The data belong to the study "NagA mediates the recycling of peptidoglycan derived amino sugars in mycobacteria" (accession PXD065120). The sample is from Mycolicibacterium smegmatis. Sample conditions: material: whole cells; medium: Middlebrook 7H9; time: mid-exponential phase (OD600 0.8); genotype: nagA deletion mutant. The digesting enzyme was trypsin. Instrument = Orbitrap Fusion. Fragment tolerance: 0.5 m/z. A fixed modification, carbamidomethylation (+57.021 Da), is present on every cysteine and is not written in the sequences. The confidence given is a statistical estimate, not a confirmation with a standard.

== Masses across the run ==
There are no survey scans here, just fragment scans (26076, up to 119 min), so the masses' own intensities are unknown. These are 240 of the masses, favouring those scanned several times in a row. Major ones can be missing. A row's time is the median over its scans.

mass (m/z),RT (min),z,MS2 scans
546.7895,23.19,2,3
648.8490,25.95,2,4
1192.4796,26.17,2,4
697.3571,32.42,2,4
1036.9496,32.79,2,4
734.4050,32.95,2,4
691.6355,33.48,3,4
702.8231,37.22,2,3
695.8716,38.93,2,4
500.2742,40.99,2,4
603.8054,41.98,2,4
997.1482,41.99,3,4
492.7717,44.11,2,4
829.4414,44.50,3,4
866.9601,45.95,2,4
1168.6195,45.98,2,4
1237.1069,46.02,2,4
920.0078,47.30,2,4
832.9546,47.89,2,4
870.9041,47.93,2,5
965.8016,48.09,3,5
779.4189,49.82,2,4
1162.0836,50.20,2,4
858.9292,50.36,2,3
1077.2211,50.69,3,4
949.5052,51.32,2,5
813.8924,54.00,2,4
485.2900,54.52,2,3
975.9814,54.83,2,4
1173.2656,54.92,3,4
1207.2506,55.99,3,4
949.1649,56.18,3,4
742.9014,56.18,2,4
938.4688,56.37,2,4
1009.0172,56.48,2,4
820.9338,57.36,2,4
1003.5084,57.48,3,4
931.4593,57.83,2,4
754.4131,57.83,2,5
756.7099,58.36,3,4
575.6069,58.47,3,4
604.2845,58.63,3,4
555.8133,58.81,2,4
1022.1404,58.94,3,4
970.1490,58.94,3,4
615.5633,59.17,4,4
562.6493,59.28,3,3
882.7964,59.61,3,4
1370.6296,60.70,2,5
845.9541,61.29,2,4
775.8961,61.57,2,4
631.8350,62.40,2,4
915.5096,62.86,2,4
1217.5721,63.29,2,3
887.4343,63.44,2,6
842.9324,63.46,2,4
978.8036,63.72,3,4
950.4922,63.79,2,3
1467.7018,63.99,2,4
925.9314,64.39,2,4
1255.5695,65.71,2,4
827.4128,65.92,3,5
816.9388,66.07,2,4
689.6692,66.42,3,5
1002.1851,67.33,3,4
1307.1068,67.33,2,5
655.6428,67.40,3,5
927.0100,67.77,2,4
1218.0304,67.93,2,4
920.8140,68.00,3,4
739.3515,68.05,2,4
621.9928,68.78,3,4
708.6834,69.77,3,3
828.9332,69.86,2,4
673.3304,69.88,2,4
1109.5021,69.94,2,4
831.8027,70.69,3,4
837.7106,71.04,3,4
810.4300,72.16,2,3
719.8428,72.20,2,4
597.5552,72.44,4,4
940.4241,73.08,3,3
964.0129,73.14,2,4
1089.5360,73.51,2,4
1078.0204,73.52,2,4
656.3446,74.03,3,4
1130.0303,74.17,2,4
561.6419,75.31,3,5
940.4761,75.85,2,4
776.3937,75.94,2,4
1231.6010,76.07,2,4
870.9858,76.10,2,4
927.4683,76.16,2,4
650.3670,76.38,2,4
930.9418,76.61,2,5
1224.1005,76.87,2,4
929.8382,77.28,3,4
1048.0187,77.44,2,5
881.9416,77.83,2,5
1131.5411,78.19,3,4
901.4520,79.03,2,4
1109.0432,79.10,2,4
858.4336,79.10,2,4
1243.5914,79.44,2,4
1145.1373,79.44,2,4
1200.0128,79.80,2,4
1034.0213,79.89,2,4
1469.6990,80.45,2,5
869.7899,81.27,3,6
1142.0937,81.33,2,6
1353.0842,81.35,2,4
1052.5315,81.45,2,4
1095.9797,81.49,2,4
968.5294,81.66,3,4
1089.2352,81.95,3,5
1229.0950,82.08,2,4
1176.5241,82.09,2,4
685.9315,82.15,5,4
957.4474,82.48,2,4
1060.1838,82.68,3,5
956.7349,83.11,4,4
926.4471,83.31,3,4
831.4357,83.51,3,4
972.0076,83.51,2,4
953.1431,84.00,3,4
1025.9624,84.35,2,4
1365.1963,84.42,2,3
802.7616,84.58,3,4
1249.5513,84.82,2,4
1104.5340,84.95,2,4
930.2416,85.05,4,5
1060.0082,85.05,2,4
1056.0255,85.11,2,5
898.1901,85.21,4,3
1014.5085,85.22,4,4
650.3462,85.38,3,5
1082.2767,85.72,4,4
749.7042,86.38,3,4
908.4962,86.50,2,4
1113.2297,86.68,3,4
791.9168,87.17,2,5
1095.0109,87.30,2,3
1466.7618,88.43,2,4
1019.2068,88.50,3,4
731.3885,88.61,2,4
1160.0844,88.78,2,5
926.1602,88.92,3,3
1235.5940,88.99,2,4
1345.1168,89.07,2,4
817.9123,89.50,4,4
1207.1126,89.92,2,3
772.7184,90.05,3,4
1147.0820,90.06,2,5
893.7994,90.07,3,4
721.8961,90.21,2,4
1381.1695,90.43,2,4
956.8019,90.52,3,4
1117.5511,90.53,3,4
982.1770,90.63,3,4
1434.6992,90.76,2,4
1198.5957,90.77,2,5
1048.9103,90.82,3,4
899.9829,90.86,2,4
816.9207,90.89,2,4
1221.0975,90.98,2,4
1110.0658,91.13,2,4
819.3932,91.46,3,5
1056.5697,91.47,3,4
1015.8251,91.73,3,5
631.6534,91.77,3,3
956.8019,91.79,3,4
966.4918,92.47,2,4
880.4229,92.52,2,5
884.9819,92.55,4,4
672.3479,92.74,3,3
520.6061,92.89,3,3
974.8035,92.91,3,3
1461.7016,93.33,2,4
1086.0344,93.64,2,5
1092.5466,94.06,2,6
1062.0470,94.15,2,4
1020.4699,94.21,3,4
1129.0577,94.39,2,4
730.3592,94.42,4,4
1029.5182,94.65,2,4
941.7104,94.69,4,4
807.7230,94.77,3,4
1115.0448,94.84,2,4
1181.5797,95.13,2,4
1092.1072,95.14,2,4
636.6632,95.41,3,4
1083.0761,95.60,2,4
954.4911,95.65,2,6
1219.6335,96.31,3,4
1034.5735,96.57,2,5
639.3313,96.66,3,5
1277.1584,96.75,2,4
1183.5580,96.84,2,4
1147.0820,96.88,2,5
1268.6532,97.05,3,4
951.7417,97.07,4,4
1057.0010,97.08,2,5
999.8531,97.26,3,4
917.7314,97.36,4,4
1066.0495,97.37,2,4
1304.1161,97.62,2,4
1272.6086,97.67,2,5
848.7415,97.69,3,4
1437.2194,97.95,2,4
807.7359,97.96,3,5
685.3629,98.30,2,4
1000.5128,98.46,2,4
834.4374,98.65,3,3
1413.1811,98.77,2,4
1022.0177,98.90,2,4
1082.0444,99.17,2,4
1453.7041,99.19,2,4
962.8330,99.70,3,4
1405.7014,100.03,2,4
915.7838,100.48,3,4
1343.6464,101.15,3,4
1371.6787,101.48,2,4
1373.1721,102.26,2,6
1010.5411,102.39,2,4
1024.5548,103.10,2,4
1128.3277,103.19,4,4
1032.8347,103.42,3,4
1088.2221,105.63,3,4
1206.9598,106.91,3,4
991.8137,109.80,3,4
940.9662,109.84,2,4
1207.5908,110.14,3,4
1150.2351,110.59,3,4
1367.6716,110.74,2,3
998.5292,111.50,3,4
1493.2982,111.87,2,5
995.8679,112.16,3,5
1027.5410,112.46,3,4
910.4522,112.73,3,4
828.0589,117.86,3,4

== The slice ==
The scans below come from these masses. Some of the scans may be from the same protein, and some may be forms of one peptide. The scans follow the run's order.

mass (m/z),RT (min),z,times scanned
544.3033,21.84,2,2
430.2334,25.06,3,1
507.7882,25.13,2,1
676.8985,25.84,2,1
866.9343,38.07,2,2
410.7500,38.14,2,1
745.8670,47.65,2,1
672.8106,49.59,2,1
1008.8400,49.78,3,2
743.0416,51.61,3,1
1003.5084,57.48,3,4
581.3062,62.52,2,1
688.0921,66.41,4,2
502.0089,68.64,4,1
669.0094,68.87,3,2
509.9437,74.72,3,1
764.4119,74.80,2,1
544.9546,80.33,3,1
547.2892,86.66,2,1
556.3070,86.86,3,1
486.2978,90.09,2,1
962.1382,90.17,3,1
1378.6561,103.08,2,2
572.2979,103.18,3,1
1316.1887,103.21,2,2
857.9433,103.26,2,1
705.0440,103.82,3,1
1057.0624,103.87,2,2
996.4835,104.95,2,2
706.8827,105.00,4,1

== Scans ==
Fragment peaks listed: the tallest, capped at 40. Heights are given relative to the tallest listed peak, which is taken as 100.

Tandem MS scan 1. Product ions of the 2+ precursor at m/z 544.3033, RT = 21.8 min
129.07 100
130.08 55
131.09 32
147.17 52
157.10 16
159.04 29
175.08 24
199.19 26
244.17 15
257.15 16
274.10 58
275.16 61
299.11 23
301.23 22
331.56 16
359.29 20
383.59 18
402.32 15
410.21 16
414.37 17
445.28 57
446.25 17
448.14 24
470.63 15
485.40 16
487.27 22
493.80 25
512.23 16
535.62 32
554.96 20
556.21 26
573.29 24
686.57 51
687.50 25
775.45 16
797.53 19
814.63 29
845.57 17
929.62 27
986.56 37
Peak labels: 159.04 = b2, 199.19 = y2-18, 301.23 = b4, 402.32 = b5, 535.62 = parent-18(2+), 573.29 = y6, 686.57 = y7, 929.62 = y10
Sequences that fit:
* ASAATLTASPVV | fairly confident
Protein: Uncharacterized protein (MSMEG_6170, A0R5F1)

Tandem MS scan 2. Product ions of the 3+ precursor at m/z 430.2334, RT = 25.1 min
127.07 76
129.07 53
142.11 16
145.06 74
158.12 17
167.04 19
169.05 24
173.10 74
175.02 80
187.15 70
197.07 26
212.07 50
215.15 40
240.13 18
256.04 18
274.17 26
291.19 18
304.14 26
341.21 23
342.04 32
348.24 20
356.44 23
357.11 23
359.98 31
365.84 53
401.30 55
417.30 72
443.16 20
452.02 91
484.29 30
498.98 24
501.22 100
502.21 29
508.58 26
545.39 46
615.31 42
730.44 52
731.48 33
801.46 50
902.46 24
Peak labels: 145.06 = a2, 158.12 = y1-17, 173.10 = b2, 175.02 = y1, 256.04 = b3-18, 274.17 = b3, 304.14 = y2, 365.84 = y6(2+), 401.30 = y7(2+), 417.30 = y3, 452.02 = y8(2+), 484.29 = b10-18(2+), 508.58 = y9(2+), 545.39 = y4, 730.44 = y6, 801.46 = y7, 902.46 = y8
Sequences that fit:
* GDTLTAGQKLER | confident
Protein: LysM domain protein (MSMEI_3575, I7FMU4)

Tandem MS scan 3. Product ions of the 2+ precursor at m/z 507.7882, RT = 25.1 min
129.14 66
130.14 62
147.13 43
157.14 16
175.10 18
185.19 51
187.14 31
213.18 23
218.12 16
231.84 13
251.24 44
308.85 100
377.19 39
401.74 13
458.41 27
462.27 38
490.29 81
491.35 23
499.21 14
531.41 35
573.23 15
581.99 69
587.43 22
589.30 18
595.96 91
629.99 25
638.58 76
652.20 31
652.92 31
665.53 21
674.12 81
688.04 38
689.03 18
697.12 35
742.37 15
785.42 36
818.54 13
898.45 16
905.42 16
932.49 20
Peak labels: 129.14 = a1, 157.14 = y1-18, 175.10 = y1, 231.84 = y2, 458.41 = y4, 573.23 = y5
Sequences that fit:
* RGLDDLLGR | confident
Protein: D-lactate dehydrogenase (MSMEG_2492, A0QV92)

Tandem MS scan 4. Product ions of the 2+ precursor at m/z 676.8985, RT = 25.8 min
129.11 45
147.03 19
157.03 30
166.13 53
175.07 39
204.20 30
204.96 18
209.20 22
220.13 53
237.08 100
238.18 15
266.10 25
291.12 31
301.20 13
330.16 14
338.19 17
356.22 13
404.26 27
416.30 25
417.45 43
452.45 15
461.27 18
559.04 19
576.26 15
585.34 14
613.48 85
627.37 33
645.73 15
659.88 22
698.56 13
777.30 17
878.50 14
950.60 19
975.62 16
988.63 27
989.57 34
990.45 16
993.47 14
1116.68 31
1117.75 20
Peak labels: 129.11 = y1-18, 147.03 = y1, 204.20 = y2, 209.20 = a2, 237.08 = b2, 291.12 = y3, 404.26 = y4 or b4-18, 559.04 = y11(2+), 627.37 = y12(2+), 988.63 = y10, 1116.68 = y11, 1117.75 = y11 M+1
Sequences that fit:
* VHKGDTVLVISGK | confident
Protein: Large ribosomal subunit protein uL24 (rplX, A0QSG0)

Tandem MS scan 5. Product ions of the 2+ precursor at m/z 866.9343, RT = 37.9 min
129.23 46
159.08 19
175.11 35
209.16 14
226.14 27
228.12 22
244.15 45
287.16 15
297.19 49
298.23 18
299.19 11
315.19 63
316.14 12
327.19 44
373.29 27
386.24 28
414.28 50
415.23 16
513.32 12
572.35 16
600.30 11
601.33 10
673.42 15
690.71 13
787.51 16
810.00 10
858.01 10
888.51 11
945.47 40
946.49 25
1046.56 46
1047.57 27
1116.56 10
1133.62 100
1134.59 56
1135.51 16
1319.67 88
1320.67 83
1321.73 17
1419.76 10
Peak labels: 159.08 = Imm-W, 175.11 = y1, 226.14 = b2-18, 244.15 = b2, 287.16 = a3, 297.19 = b3-18, 315.19 = b3, 373.29 = y3, 386.24 = a4, 414.28 = b4, 415.23 = b4 M+1, 572.35 = a5, 600.30 = b5, 673.42 = y6, 787.51 = y7, 858.01 = parent-18(2+), 888.51 = y8, 945.47 = y9, 1046.56 = y10, 1047.57 = y10 M+1, 1116.56 = y11-17, 1133.62 = y11, 1134.59 = y11 M+1, 1319.67 = y12, 1320.67 = y12 M+1
Sequences that fit:
* DKAVWSTGTNGQDVVR | confident
Protein: LysM domain protein (MSMEI_3575, I7FMU4)

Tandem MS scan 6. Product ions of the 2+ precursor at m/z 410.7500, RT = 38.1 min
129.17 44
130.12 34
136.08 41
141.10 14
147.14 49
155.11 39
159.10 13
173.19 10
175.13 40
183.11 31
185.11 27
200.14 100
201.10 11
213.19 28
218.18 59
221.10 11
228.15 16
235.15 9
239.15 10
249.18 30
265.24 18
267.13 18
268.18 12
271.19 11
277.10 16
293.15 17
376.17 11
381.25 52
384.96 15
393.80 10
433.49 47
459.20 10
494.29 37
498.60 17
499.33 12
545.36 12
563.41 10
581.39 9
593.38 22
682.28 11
Peak labels: 129.17 = y1-18, 136.08 = Imm-Y, 147.14 = y1, 200.14 = a2, 218.18 = y2, 228.15 = b2, 381.25 = y3, 494.29 = y4, 593.38 = y5
Sequences that fit:
* NLVLYAK | confident
Protein: LysM domain protein (MSMEI_3575, I7FMU4)

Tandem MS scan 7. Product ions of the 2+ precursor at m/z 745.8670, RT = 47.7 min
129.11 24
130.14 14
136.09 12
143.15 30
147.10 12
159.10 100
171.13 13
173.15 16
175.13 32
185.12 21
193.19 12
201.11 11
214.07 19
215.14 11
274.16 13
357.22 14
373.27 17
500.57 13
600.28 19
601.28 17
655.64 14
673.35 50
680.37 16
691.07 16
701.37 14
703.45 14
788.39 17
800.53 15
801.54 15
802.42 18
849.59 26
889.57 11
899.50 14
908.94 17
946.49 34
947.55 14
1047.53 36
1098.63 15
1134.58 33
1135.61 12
Relative to scan 5, this peptide measures about 242.13 Da lighter. The peaks in common include that scan's y1, y3 and y6.
Peak labels: 143.15 = a2, 159.10 = Imm-W, 171.13 = b2, 175.13 = y1, 274.16 = y2, 357.22 = b3, 373.27 = y3, 673.35 = y6, 701.37 = y13-18(2+), 703.45 = b7, 788.39 = y7, 889.57 = y8, 946.49 = y9, 947.55 = y9 M+1, 1047.53 = y10, 1134.58 = y11, 1135.61 = y11 M+1
Sequences that fit:
* AVWSTGTN[Deamidated]GQDVVR | confident
Protein: LysM domain protein (MSMEI_3575, I7FMU4)

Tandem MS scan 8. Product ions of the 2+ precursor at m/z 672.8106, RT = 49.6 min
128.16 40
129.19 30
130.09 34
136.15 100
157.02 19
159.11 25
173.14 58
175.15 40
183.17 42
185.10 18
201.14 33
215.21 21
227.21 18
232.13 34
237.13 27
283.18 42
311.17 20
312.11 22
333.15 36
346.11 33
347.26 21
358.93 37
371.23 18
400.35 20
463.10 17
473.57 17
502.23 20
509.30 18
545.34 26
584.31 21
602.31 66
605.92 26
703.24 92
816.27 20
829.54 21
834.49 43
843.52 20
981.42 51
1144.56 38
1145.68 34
Peak labels: 130.09 = y1-17, 136.15 = Imm-Y, 173.14 = a2, 183.17 = b2-18, 201.14 = b2, 333.15 = y3, 346.11 = b3-18, 545.34 = y5, 584.31 = y6-18, 602.31 = y6, 703.24 = y7, 834.49 = y8, 981.42 = y9, 1144.56 = y10, 1145.68 = y10 M+1
Sequences that fit:
* VTYFMTGPDGEK | confident
Protein: Activator of Hsp90 ATPase homologue 1/2-like C-terminal domain-containing protein (MSMEG_6760, A0R731)

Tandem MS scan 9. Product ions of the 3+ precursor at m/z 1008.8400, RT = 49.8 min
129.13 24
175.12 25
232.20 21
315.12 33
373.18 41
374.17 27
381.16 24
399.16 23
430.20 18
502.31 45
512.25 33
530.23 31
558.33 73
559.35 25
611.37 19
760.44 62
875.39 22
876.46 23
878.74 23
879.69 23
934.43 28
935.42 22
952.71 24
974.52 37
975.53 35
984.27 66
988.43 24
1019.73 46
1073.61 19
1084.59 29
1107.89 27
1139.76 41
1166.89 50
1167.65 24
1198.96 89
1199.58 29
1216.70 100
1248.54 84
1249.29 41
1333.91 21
Peak labels: 129.13 = b2, 175.12 = y1, 315.12 = b8(2+), 373.18 = y3, 381.16 = y7(2+), 399.16 = b6-18, 512.25 = b7-18, 530.23 = b7, 558.33 = y5, 559.35 = y5 M+1, 760.44 = y7, 875.39 = y8, 878.74 = y16(2+) or b27-18(3+), 974.52 = y9, 984.27 = y18(2+), 1019.73 = y19(2+), 1073.61 = y10, 1198.96 = y22(2+), 1248.54 = y23(2+)
Sequences that fit:
* GASSGGIVTQEAPIHVSNVM[Oxidation]VVDSDGKPTR | fairly confident
Protein: Large ribosomal subunit protein uL24 (rplX, A0QSG0)

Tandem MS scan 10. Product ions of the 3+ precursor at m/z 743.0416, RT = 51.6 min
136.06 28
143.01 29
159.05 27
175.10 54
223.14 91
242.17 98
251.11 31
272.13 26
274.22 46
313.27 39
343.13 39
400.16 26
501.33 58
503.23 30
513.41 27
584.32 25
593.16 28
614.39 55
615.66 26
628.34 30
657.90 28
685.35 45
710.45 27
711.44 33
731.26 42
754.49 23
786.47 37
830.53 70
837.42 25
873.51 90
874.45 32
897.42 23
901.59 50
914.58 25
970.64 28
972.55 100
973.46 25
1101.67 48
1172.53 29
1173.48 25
Peak labels: 136.06 = Imm-Y, 175.10 = y1, 223.14 = a2, 251.11 = b2, 272.13 = y2, 343.13 = y6(2+), 400.16 = y3, 501.33 = y4, 513.41 = y10-18(2+), 593.16 = b11(2+), 614.39 = y5, 628.34 = b12(2+), 685.35 = y6, 786.47 = y7, 873.51 = y8, 874.45 = y8 M+1, 914.58 = b18(2+), 972.55 = y9, 973.46 = y9 M+1
Sequences that fit:
* SYLDTHPGANQAVSTALTQPR | confident
Protein: Haemophore haem-binding domain-containing protein (MSMEG_6579, A0R6K3)

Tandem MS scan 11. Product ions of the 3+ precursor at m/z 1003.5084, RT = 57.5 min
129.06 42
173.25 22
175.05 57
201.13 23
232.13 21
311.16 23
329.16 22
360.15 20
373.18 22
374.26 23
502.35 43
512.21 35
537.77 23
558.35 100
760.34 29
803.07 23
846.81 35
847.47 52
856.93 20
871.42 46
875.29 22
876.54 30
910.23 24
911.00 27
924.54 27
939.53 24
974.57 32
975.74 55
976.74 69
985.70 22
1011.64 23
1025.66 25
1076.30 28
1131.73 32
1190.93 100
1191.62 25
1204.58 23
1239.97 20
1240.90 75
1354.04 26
Compared with scan 9, the neutral mass is about 15.99 Da lighter. The peaks in common include that scan's b2, y1, y3, y5, y7, y8 and y9. Moved by the same mass, divided by the ion's charge: scan 9's y19(2+) to 1011.64, y22(2+) to 1190.93.
Peak labels: 129.06 = b2, 175.05 = y1, 360.15 = b5, 373.18 = y3, 512.21 = b7-18, 537.77 = y10(2+), 558.35 = y5, 760.34 = y7, 871.42 = y16(2+), 875.29 = y8, 974.57 = y9, 975.74 = y18(2+), 1011.64 = y19(2+), 1076.30 = y20(2+), 1190.93 = y22(2+), 1204.58 = y11, 1239.97 = y23(2+), 1354.04 = y26(2+)
Sequences that fit:
* GASSGGIVTQEAPIHVSNVMVVDSDGKPTR | confident
Protein: Large ribosomal subunit protein uL24 (rplX, A0QSG0)

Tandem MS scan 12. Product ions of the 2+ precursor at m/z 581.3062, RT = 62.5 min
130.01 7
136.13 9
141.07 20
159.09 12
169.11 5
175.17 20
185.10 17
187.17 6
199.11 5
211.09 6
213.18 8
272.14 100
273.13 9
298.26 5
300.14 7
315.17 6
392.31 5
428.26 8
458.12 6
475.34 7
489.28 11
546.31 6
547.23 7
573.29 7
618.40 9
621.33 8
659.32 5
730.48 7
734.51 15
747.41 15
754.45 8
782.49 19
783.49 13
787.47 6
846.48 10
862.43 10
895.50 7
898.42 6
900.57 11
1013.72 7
Peak labels: 136.13 = Imm-Y, 159.09 = Imm-W, 175.17 = y1, 272.14 = y2 or a2, 300.14 = b2, 428.26 = b3, 458.12 = y4, 621.33 = y5, 734.51 = y6, 747.41 = a6, 862.43 = y7
Sequences that fit:
* IWQIYADPR | confident
Protein: Activator of Hsp90 ATPase homologue 1/2-like C-terminal domain-containing protein (MSMEG_6760, A0R731)

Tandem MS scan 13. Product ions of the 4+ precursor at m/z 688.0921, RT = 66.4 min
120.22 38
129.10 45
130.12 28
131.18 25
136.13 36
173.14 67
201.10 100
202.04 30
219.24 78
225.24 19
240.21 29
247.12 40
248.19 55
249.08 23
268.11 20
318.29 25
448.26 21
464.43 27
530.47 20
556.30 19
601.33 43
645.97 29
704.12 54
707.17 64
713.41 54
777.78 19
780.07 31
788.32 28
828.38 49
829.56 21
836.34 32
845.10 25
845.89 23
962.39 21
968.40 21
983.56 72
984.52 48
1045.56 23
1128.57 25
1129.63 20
Peak labels: 120.22 = Imm-F, 129.10 = y1-18, 136.13 = Imm-Y, 173.14 = a2, 201.10 = b2, 248.19 = y2, 464.43 = y4, 556.30 = y9(2+), 601.33 = y5, 645.97 = y16(3+), 707.17 = y12(2+), 788.32 = y13(2+), 845.10 = y14(2+), 962.39 = b9, 968.40 = y16(2+), 983.56 = y8, 984.52 = y8 M+1
Sequences that fit:
* AEVQTDGNFVLYTAEKPVWHTDTK | fairly confident
Protein: LysM domain protein (MSMEI_3575, I7FMU4)

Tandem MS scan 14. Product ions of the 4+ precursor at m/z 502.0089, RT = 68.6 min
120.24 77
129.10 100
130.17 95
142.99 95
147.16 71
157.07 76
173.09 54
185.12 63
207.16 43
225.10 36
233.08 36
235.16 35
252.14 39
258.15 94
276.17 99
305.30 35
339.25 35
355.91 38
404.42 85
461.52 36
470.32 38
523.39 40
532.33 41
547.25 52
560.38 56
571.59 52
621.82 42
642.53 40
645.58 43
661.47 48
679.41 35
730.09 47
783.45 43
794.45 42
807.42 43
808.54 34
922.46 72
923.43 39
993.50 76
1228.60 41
Peak labels: 120.24 = Imm-F, 129.10 = y1-18, 142.99 = b2, 147.16 = y1, 276.17 = y2, 404.42 = y6(2+), 547.25 = y4, 560.38 = y14(3+) or b6-18, 621.82 = y16(3+), 645.58 = y17(3+), 730.09 = b14(2+), 807.42 = y6, 922.46 = y7, 923.43 = y7 M+1, 993.50 = y8
Sequences that fit:
* AALANHSLSFADFLRDEK | confident
Protein: NUDIX hydrolase (MSMEI_1017, I7FIX8)

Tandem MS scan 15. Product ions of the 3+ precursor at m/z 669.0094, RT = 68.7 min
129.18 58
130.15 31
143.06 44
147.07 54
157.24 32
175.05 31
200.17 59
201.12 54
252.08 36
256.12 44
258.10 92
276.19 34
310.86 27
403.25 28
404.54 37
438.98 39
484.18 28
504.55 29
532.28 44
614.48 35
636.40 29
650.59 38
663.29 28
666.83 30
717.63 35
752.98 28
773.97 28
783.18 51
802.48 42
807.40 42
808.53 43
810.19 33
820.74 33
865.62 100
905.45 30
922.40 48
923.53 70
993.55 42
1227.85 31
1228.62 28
Same neutral mass as scan 14, in a different charge state and at about the same time. The peaks in common include that scan's b2, y1, y2, y6, y7 and y8.
Peak labels: 143.06 = b2, 147.07 = y1, 256.12 = b3, 276.19 = y2, 614.48 = y10(2+), 663.29 = parent-18(3+), 773.97 = y13-18(2+), 783.18 = y13(2+), 807.40 = y6, 865.62 = b16(2+), 922.40 = y7, 993.55 = y8
Sequences that fit:
* AALANHSLSFADFLRDEK | confident
Protein: NUDIX hydrolase (MSMEI_1017, I7FIX8)

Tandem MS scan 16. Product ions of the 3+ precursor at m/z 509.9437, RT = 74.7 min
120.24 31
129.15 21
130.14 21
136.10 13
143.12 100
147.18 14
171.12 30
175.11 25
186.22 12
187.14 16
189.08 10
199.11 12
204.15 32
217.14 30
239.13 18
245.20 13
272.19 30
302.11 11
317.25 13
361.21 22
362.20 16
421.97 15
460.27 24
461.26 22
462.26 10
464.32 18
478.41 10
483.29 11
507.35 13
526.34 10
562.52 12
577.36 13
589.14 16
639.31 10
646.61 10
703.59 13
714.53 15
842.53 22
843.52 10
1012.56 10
Peak labels: 120.24 = Imm-F, 129.15 = y1-18, 143.12 = a2, 147.18 = y1, 171.12 = b2, 187.14 = y2-17, 204.15 = y2, 272.19 = b3, 317.25 = y3, 421.97 = y8(2+), 464.32 = y4, 478.41 = y9(2+), 562.52 = y11-18(2+), 577.36 = y5, 714.53 = y6, 842.53 = y8, 843.52 = y8 M+1, 1012.56 = y10
Sequences that fit:
* GLTDEGLGAHLFLGK | confident
Protein: Ribonuclease 3 (rnc, A0QV20)

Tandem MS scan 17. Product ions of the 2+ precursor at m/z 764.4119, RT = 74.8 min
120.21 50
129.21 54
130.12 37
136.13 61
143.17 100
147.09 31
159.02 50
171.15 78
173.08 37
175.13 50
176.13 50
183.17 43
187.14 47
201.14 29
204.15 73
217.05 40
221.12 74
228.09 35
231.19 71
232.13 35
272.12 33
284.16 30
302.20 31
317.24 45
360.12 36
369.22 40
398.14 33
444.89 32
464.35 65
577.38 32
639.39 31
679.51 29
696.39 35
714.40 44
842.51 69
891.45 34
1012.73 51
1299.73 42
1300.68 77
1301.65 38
The same neutral mass as scan 16, at another charge and at about the same time. Shared peaks include that scan's y1, y2, y3, y4, y5, y6, y8 and y10.
Peak labels: 120.21 = Imm-F, 129.21 = y1-18, 143.17 = a2, 147.09 = y1, 171.15 = b2, 204.15 = y2, 272.12 = b3, 317.24 = y3, 369.22 = b4-18, 464.35 = y4, 577.38 = y5, 679.51 = y13(2+), 696.39 = y6-18, 714.40 = y6, 842.51 = y8, 1012.73 = y10
Sequences that fit:
* GLTDEGLGAHLFLGK | confident
Protein: Ribonuclease 3 (rnc, A0QV20)

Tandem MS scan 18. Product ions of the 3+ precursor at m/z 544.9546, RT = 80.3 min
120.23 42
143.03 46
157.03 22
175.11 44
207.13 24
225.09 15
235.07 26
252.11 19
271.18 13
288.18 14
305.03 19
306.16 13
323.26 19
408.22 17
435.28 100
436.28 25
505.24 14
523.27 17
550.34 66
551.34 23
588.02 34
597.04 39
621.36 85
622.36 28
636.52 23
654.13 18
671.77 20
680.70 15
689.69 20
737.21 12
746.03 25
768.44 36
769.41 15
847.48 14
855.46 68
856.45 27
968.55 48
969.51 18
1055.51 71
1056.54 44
Compared with scan 15, this peptide measures about 372.16 Da lighter. Recurring here: that scan's b2. Shifted by that mass, divided by the ion's charge: scan 15's y6 to 435.28 (y3 here), y7 to 550.34 (y4 here), y8 to 621.36 (y5 here), y13(2+) to 597.04 (y10(2+) here).
Peak labels: 120.23 = Imm-F, 143.03 = b2, 175.11 = y1, 271.18 = y2-17, 288.18 = y2, 435.28 = y3, 436.28 = y3 M+1, 550.34 = y4, 551.34 = y4 M+1, 597.04 = y10(2+), 621.36 = y5, 622.36 = y5 M+1, 654.13 = y11(2+), 689.69 = y12(2+), 746.03 = y13(2+), 768.44 = y6, 769.41 = y6 M+1, 847.48 = b9-18, 855.46 = y7, 856.45 = y7 M+1, 968.55 = y8, 969.51 = y8 M+1, 1055.51 = y9, 1056.54 = y9 M+1
Sequences that fit:
* AALANHSLSFADFLR | confident
Protein: NUDIX hydrolase (MSMEI_1017, I7FIX8)

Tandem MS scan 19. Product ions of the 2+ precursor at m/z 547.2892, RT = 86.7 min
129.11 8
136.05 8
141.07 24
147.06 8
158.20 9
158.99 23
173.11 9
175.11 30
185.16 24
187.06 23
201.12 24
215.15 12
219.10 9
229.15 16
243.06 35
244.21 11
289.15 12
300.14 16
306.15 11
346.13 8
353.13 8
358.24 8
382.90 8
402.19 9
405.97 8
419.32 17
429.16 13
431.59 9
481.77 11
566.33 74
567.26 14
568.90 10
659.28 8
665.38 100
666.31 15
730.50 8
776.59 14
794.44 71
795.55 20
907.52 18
Peak labels: 158.99 = a2, 175.11 = y1, 187.06 = b2, 289.15 = y2-17, 300.14 = b3, 306.15 = y2, 402.19 = y3-17, 419.32 = y3, 429.16 = b4, 566.33 = y4, 567.26 = y4 M+1, 665.38 = y5, 666.31 = y5 M+1, 794.44 = y6, 795.55 = y6 M+1, 907.52 = y7
Sequences that fit:
* ADLEVFLMR | confident
Protein: NUDIX hydrolase (MSMEI_1017, I7FIX8)

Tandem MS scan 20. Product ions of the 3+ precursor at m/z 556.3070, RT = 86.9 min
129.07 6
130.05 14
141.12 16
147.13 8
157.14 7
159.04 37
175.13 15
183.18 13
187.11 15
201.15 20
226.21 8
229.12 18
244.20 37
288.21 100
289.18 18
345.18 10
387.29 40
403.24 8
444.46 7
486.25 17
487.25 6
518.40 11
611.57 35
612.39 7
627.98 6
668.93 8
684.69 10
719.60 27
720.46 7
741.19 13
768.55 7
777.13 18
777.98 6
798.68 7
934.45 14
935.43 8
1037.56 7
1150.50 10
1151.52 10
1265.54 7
Peak labels: 129.07 = y1-18, 130.05 = y1-17, 147.13 = y1, 159.04 = Imm-W, 187.11 = b2, 226.21 = y2-18, 244.20 = y2, 345.18 = y3, 444.46 = y4, 627.98 = y10(2+), 684.69 = y11(2+), 741.19 = y12(2+), 798.68 = y13(2+), 1037.56 = b9
Sequences that fit:
* ADLLRPWANWVTPK | confident
Protein: NUDIX hydrolase (MSMEI_1017, I7FIX8)

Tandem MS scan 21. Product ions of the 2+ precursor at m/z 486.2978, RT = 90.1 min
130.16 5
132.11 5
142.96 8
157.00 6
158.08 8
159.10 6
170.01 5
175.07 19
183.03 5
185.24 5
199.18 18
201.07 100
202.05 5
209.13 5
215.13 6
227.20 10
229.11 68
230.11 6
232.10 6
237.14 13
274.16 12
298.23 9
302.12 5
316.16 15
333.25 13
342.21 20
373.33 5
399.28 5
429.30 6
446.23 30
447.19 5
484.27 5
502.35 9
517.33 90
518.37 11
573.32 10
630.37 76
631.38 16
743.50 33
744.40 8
Peak labels: 158.08 = y1-17, 175.07 = y1, 201.07 = a2, 215.13 = y2-17, 229.11 = b2, 232.10 = y2, 316.16 = y3-17 or y6(2+), 333.25 = y3, 342.21 = b3, 446.23 = y4, 447.19 = y4 M+1, 517.33 = y5, 518.37 = y5 M+1, 630.37 = y6, 631.38 = y6 M+1, 743.50 = y7, 744.40 = y7 M+1
Sequences that fit:
* DLLLAITGR | confident
Protein: Mycothiol-dependent maleylpyruvate isomerase metal-binding domain-containing protein (MSMEI_0665, I7F6C2)

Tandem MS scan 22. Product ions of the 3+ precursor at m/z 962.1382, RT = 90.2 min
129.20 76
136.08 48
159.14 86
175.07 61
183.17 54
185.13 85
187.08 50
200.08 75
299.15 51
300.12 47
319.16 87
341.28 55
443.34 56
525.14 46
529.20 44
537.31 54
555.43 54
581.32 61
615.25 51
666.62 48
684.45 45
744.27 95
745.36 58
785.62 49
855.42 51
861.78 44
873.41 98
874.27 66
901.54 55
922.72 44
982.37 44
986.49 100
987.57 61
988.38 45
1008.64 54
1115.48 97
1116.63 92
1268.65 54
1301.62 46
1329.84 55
Peak labels: 136.08 = Imm-Y, 159.14 = Imm-W, 175.07 = y1, 319.16 = y3, 341.28 = b3, 555.43 = b5, 581.32 = y5, 684.45 = b6, 744.27 = y6, 745.36 = y6 M+1, 873.41 = y7, 874.27 = y7 M+1, 986.49 = y8, 987.57 = y8 M+1, 1115.48 = y9, 1301.62 = y10
Sequences that fit:
* KIVTIEPSLSTEGNNWEIEYFDSGR | confident
Protein: NUDIX hydrolase (MSMEI_1017, I7FIX8)

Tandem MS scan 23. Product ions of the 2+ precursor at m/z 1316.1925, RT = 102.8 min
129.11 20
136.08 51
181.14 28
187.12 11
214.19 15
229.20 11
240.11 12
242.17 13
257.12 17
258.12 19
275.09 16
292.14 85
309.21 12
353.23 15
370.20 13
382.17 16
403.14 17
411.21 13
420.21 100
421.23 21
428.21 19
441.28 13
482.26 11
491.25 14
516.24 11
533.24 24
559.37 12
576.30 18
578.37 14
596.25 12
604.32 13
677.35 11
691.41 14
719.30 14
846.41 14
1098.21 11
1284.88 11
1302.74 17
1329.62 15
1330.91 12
Peak labels: 229.20 = y2, 275.09 = b2-17, 292.14 = b2, 403.14 = b3-17, 420.21 = b3, 421.23 = b3 M+1, 516.24 = b4-17, 533.24 = b4, 576.30 = a5, 604.32 = b5, 691.41 = a6 or y13-18(2+), 719.30 = b6, 1302.74 = y12, 1329.62 = b13
Sequences that fit:
* YQQIADASGIANPDLIHPGQVLTIP | fairly confident
Protein: LysM domain protein (MSMEI_3575, I7FMU4)

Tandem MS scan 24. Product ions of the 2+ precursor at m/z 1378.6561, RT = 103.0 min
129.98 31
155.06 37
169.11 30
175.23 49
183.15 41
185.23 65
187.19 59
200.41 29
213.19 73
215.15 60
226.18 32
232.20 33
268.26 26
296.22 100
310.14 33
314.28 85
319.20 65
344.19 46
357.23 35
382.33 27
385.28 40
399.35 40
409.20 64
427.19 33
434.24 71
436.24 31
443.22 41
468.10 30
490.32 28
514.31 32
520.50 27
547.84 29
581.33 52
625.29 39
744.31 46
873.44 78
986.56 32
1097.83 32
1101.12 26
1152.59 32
Relative to scan 22, the neutral mass is about 128.10 Da lighter. Recurring here: scan 22's y1, y3, y5, y6, y7 and y8. Moved by the same mass: scan 22's b3 to 213.19 (b2 here), b5 to 427.19 (b4 here).
Peak labels: 175.23 = y1, 185.23 = a2, 213.19 = b2, 232.20 = y2, 296.22 = b3-18, 314.28 = b3, 319.20 = y3, 399.35 = a4, 427.19 = b4, 434.24 = y4, 581.33 = y5, 744.31 = y6, 873.44 = y7, 986.56 = y8, 1101.12 = y19(2+), 1152.59 = b11-18
Sequences that fit:
* IVTIEPSLSTEGNNWEIEYFDSGR | confident
Protein: NUDIX hydrolase (MSMEI_1017, I7FIX8)

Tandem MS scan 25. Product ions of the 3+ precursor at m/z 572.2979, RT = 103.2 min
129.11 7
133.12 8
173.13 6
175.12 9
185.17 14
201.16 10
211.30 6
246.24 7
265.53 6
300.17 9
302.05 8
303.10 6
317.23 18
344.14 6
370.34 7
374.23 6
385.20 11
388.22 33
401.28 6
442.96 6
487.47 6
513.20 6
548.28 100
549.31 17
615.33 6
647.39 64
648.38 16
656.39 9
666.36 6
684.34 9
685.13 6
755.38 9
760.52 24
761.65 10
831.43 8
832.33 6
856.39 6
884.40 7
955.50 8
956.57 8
Peak labels: 175.12 = y1, 246.24 = y2, 300.17 = y3-17, 317.23 = y3, 385.20 = b4, 388.22 = y4, 442.96 = b9(2+), 548.28 = y5, 549.31 = y5 M+1, 647.39 = y6, 648.38 = y6 M+1, 656.39 = a7, 684.34 = b7, 755.38 = b8, 760.52 = y7, 761.65 = y7 M+1, 831.43 = y8, 884.40 = b9, 955.50 = b10
Sequences that fit:
* LGVDEGLAEALVCAAAR | confident
Protein: NUDIX hydrolase (MSMEI_1017, I7FIX8)

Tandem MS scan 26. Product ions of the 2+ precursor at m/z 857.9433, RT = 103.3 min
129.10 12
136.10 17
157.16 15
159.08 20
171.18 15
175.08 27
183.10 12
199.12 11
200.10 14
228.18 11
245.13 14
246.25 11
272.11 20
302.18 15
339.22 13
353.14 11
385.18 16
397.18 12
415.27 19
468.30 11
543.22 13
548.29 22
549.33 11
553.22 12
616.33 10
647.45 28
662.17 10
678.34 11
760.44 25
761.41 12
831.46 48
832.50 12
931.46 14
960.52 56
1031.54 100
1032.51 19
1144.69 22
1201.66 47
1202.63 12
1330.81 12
Same neutral mass as scan 25, in a different charge state and at about the same time. Recurring here: that scan's b4, y1, y5, y6, y7 and y8.
Peak labels: 157.16 = y1-18, 171.18 = b2, 175.08 = y1, 228.18 = y2-18, 385.18 = b4, 543.22 = a6, 548.29 = y5, 549.33 = y5 M+1, 553.22 = b6-18, 647.45 = y6, 760.44 = y7, 761.41 = y7 M+1, 831.46 = y8, 832.50 = y8 M+1, 960.52 = y9, 1031.54 = y10, 1032.51 = y10 M+1, 1144.69 = y11, 1201.66 = y12, 1202.63 = y12 M+1, 1330.81 = y13
Sequences that fit:
* LGVDEGLAEALVCAAAR | confident
Protein: NUDIX hydrolase (MSMEI_1017, I7FIX8)

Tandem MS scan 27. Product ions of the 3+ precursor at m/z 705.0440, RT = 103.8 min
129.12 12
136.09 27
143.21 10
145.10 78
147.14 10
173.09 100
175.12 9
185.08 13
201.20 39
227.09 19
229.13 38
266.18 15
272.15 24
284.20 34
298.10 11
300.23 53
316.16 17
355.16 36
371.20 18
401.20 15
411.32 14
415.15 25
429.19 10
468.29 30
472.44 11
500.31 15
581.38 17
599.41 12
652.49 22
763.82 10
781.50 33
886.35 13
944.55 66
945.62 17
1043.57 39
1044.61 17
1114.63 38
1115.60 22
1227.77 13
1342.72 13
Peak labels: 129.12 = y1-18, 136.09 = Imm-Y, 145.10 = a2, 147.14 = y1, 173.09 = b2, 201.20 = b4(2+), 266.18 = y2-18, 272.15 = b3, 284.20 = y2, 355.16 = y3, 401.20 = b4, 468.29 = y4, 500.31 = b10(2+), 581.38 = y5, 652.49 = y6, 763.82 = y14(2+), 781.50 = y7, 886.35 = b9, 944.55 = y8, 945.62 = y8 M+1, 1043.57 = y9, 1044.61 = y9 M+1, 1114.63 = y10, 1115.60 = y10 M+1, 1227.77 = y11, 1342.72 = y12
Sequences that fit:
* TAVEADLADLAVYEALLAHK | confident
Protein: DUF5319 domain-containing protein (MSMEI_1562, I7F8Z3)

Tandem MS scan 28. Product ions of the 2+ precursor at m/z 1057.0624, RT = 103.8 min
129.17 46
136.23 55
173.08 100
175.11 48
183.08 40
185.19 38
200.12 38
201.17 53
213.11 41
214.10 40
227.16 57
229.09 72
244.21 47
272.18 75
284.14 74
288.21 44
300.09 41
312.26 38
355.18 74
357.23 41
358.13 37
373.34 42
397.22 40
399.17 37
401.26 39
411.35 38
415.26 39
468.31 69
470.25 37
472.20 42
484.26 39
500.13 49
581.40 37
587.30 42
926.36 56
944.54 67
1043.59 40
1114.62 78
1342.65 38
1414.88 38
Same neutral mass as scan 27, in a different charge state and at about the same time. Shared peaks include scan 27's y2, y3, y4, y5, y8, y9, y10 and y12.
Peak labels: 129.17 = y1-18, 136.23 = Imm-Y, 173.08 = b2, 244.21 = a3, 272.18 = b3, 284.14 = y2, 355.18 = y3, 401.26 = b4, 468.31 = y4, 472.20 = b5, 581.40 = y5, 587.30 = b6, 944.54 = y8, 1043.59 = y9, 1114.62 = y10, 1342.65 = y12
Sequences that fit:
* TAVEADLADLAVYEALLAHK | confident
Protein: DUF5319 domain-containing protein (MSMEI_1562, I7F8Z3)

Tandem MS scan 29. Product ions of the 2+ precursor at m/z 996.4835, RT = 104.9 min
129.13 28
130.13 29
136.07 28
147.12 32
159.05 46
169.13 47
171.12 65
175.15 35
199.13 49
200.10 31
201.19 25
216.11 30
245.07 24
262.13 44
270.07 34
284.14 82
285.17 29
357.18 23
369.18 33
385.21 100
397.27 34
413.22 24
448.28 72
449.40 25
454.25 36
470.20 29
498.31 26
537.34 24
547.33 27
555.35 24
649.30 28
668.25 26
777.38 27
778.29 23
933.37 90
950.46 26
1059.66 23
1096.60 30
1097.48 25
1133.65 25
Peak labels: 129.13 = y1-18, 130.13 = y1-17, 147.12 = y1, 159.05 = Imm-W, 171.12 = a2, 199.13 = b2, 245.07 = y2-17, 262.13 = y2, 270.07 = b3, 357.18 = a4, 385.21 = b4, 448.28 = y3, 449.40 = y3 M+1, 470.20 = a5, 498.31 = b5, 537.34 = b6-18, 547.33 = y4, 555.35 = b6, 668.25 = b7, 777.38 = y6, 1096.60 = y9, 1097.48 = y9 M+1
Sequences that fit:
* TPADLGLEVFGDTEVWDK | confident
Protein: Mycothiol-dependent maleylpyruvate isomerase metal-binding domain-containing protein (MSMEI_0665, I7F6C2)

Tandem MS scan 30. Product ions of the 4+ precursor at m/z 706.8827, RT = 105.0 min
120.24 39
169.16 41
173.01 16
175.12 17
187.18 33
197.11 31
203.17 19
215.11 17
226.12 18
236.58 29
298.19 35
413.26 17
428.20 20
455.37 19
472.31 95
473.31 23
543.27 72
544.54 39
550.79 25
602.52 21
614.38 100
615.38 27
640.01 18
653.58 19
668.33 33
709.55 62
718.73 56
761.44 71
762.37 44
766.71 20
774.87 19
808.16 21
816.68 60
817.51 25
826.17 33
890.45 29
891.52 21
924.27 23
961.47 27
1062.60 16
Peak labels: 120.24 = Imm-F, 169.16 = a2, 175.12 = y1, 197.11 = b2, 236.58 = y4(2+), 298.19 = b3, 413.26 = b4, 472.31 = y4, 473.31 = y4 M+1, 543.27 = y5, 550.79 = b15(3+), 614.38 = y6, 615.38 = y6 M+1, 668.33 = b12(2+), 709.55 = b13-18(2+), 718.73 = b13(2+), 761.44 = y7, 762.37 = y7 M+1, 774.87 = b14(2+), 890.45 = y8, 891.52 = y8 M+1, 961.47 = y9, 1062.60 = y10
Sequences that fit:
* PVTDVKHDLDTLTLTITAEFAAPVTR | confident
Protein: Activator of Hsp90 ATPase homologue 1/2-like C-terminal domain-containing protein (MSMEG_6760, A0R731)

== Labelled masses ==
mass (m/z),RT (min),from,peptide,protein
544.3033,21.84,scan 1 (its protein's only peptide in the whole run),ASAATLTASPVV,Uncharacterized protein (A0R5F1) (rests on one peptide)
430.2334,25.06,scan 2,GDTLTAGQKLER,LysM domain protein (I7FMU4)
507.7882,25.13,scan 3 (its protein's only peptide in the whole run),RGLDDLLGR,D-lactate dehydrogenase (A0QV92) (rests on one peptide)
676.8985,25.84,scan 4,VHKGDTVLVISGK,rplX
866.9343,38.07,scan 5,DKAVWSTGTNGQDVVR,LysM domain protein (I7FMU4)
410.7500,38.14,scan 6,NLVLYAK,LysM domain protein (I7FMU4)
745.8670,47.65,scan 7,AVWSTGTN[Deamidated]GQDVVR,LysM domain protein (I7FMU4)
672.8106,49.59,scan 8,VTYFMTGPDGEK,Activator of Hsp90 ATPase homologue 1/2-like C-terminal domain-containing protein (A0R731)
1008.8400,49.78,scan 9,GASSGGIVTQEAPIHVSNVM[Oxidation]VVDSDGKPTR,rplX
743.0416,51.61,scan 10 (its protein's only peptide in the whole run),SYLDTHPGANQAVSTALTQPR,Haemophore haem-binding domain-containing protein (A0R6K3) (rests on one peptide)
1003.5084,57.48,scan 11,GASSGGIVTQEAPIHVSNVMVVDSDGKPTR,rplX
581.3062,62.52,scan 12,IWQIYADPR,Activator of Hsp90 ATPase homologue 1/2-like C-terminal domain-containing protein (A0R731)
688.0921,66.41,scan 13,AEVQTDGNFVLYTAEKPVWHTDTK,LysM domain protein (I7FMU4)
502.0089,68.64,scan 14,AALANHSLSFADFLRDEK,NUDIX hydrolase (I7FIX8)
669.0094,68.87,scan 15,AALANHSLSFADFLRDEK,NUDIX hydrolase (I7FIX8)
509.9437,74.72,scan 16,GLTDEGLGAHLFLGK,rnc
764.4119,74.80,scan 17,GLTDEGLGAHLFLGK,rnc
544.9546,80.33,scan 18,AALANHSLSFADFLR,NUDIX hydrolase (I7FIX8)
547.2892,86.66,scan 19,ADLEVFLMR,NUDIX hydrolase (I7FIX8)
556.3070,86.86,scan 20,ADLLRPWANWVTPK,NUDIX hydrolase (I7FIX8)
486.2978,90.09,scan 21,DLLLAITGR,Mycothiol-dependent maleylpyruvate isomerase metal-binding domain-containing protein (I7F6C2)
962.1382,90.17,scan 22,KIVTIEPSLSTEGNNWEIEYFDSGR,NUDIX hydrolase (I7FIX8)
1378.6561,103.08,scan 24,IVTIEPSLSTEGNNWEIEYFDSGR,NUDIX hydrolase (I7FIX8)
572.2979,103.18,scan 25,LGVDEGLAEALVCAAAR,NUDIX hydrolase (I7FIX8)
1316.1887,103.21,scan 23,YQQIADASGIANPDLIHPGQVLTIP,LysM domain protein (I7FMU4)
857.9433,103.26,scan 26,LGVDEGLAEALVCAAAR,NUDIX hydrolase (I7FIX8)
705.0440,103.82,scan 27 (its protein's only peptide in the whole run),TAVEADLADLAVYEALLAHK,DUF5319 domain-containing protein (I7F8Z3) (rests on one peptide)
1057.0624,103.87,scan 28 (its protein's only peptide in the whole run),TAVEADLADLAVYEALLAHK,DUF5319 domain-containing protein (I7F8Z3) (rests on one peptide)
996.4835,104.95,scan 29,TPADLGLEVFGDTEVWDK,Mycothiol-dependent maleylpyruvate isomerase metal-binding domain-containing protein (I7F6C2)
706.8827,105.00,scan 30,PVTDVKHDLDTLTLTITAEFAAPVTR,Activator of Hsp90 ATPase homologue 1/2-like C-terminal domain-containing protein (A0R731)

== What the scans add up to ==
- Scans 2, 5, 6, 7, 13 and 23: 6 peptides of LysM domain protein (MSMEI_3575, I7FMU4). These scans cover residues 2-13, 40-79, 93-99 and 184-208 of its 208 residues.
- Scans 4, 9 and 11: 2 peptides of Large ribosomal subunit protein uL24 (rplX, A0QSG0). These scans cover residues 3-15 and 53-82 of its 105 residues.
- Scans 8, 12 and 30: 3 peptides of Activator of Hsp90 ATPase homologue 1/2-like C-terminal domain-containing protein (MSMEG_6760, A0R731). These scans cover residues 2-36 and 62-73 of its 161 residues.
- Scans 14, 15, 18, 19, 20, 22, 24, 25 and 26: 7 peptides of NUDIX hydrolase (MSMEI_1017, I7FIX8). These scans cover residues 26-34, 76-92, 126-143, 148-161 and 237-261 of its 273 residues.
- Scans 21 and 29: 2 peptides of Mycothiol-dependent maleylpyruvate isomerase metal-binding domain-containing protein (MSMEI_0665, I7F6C2). These scans cover residues 216-224 and 226-243 of its 250 residues.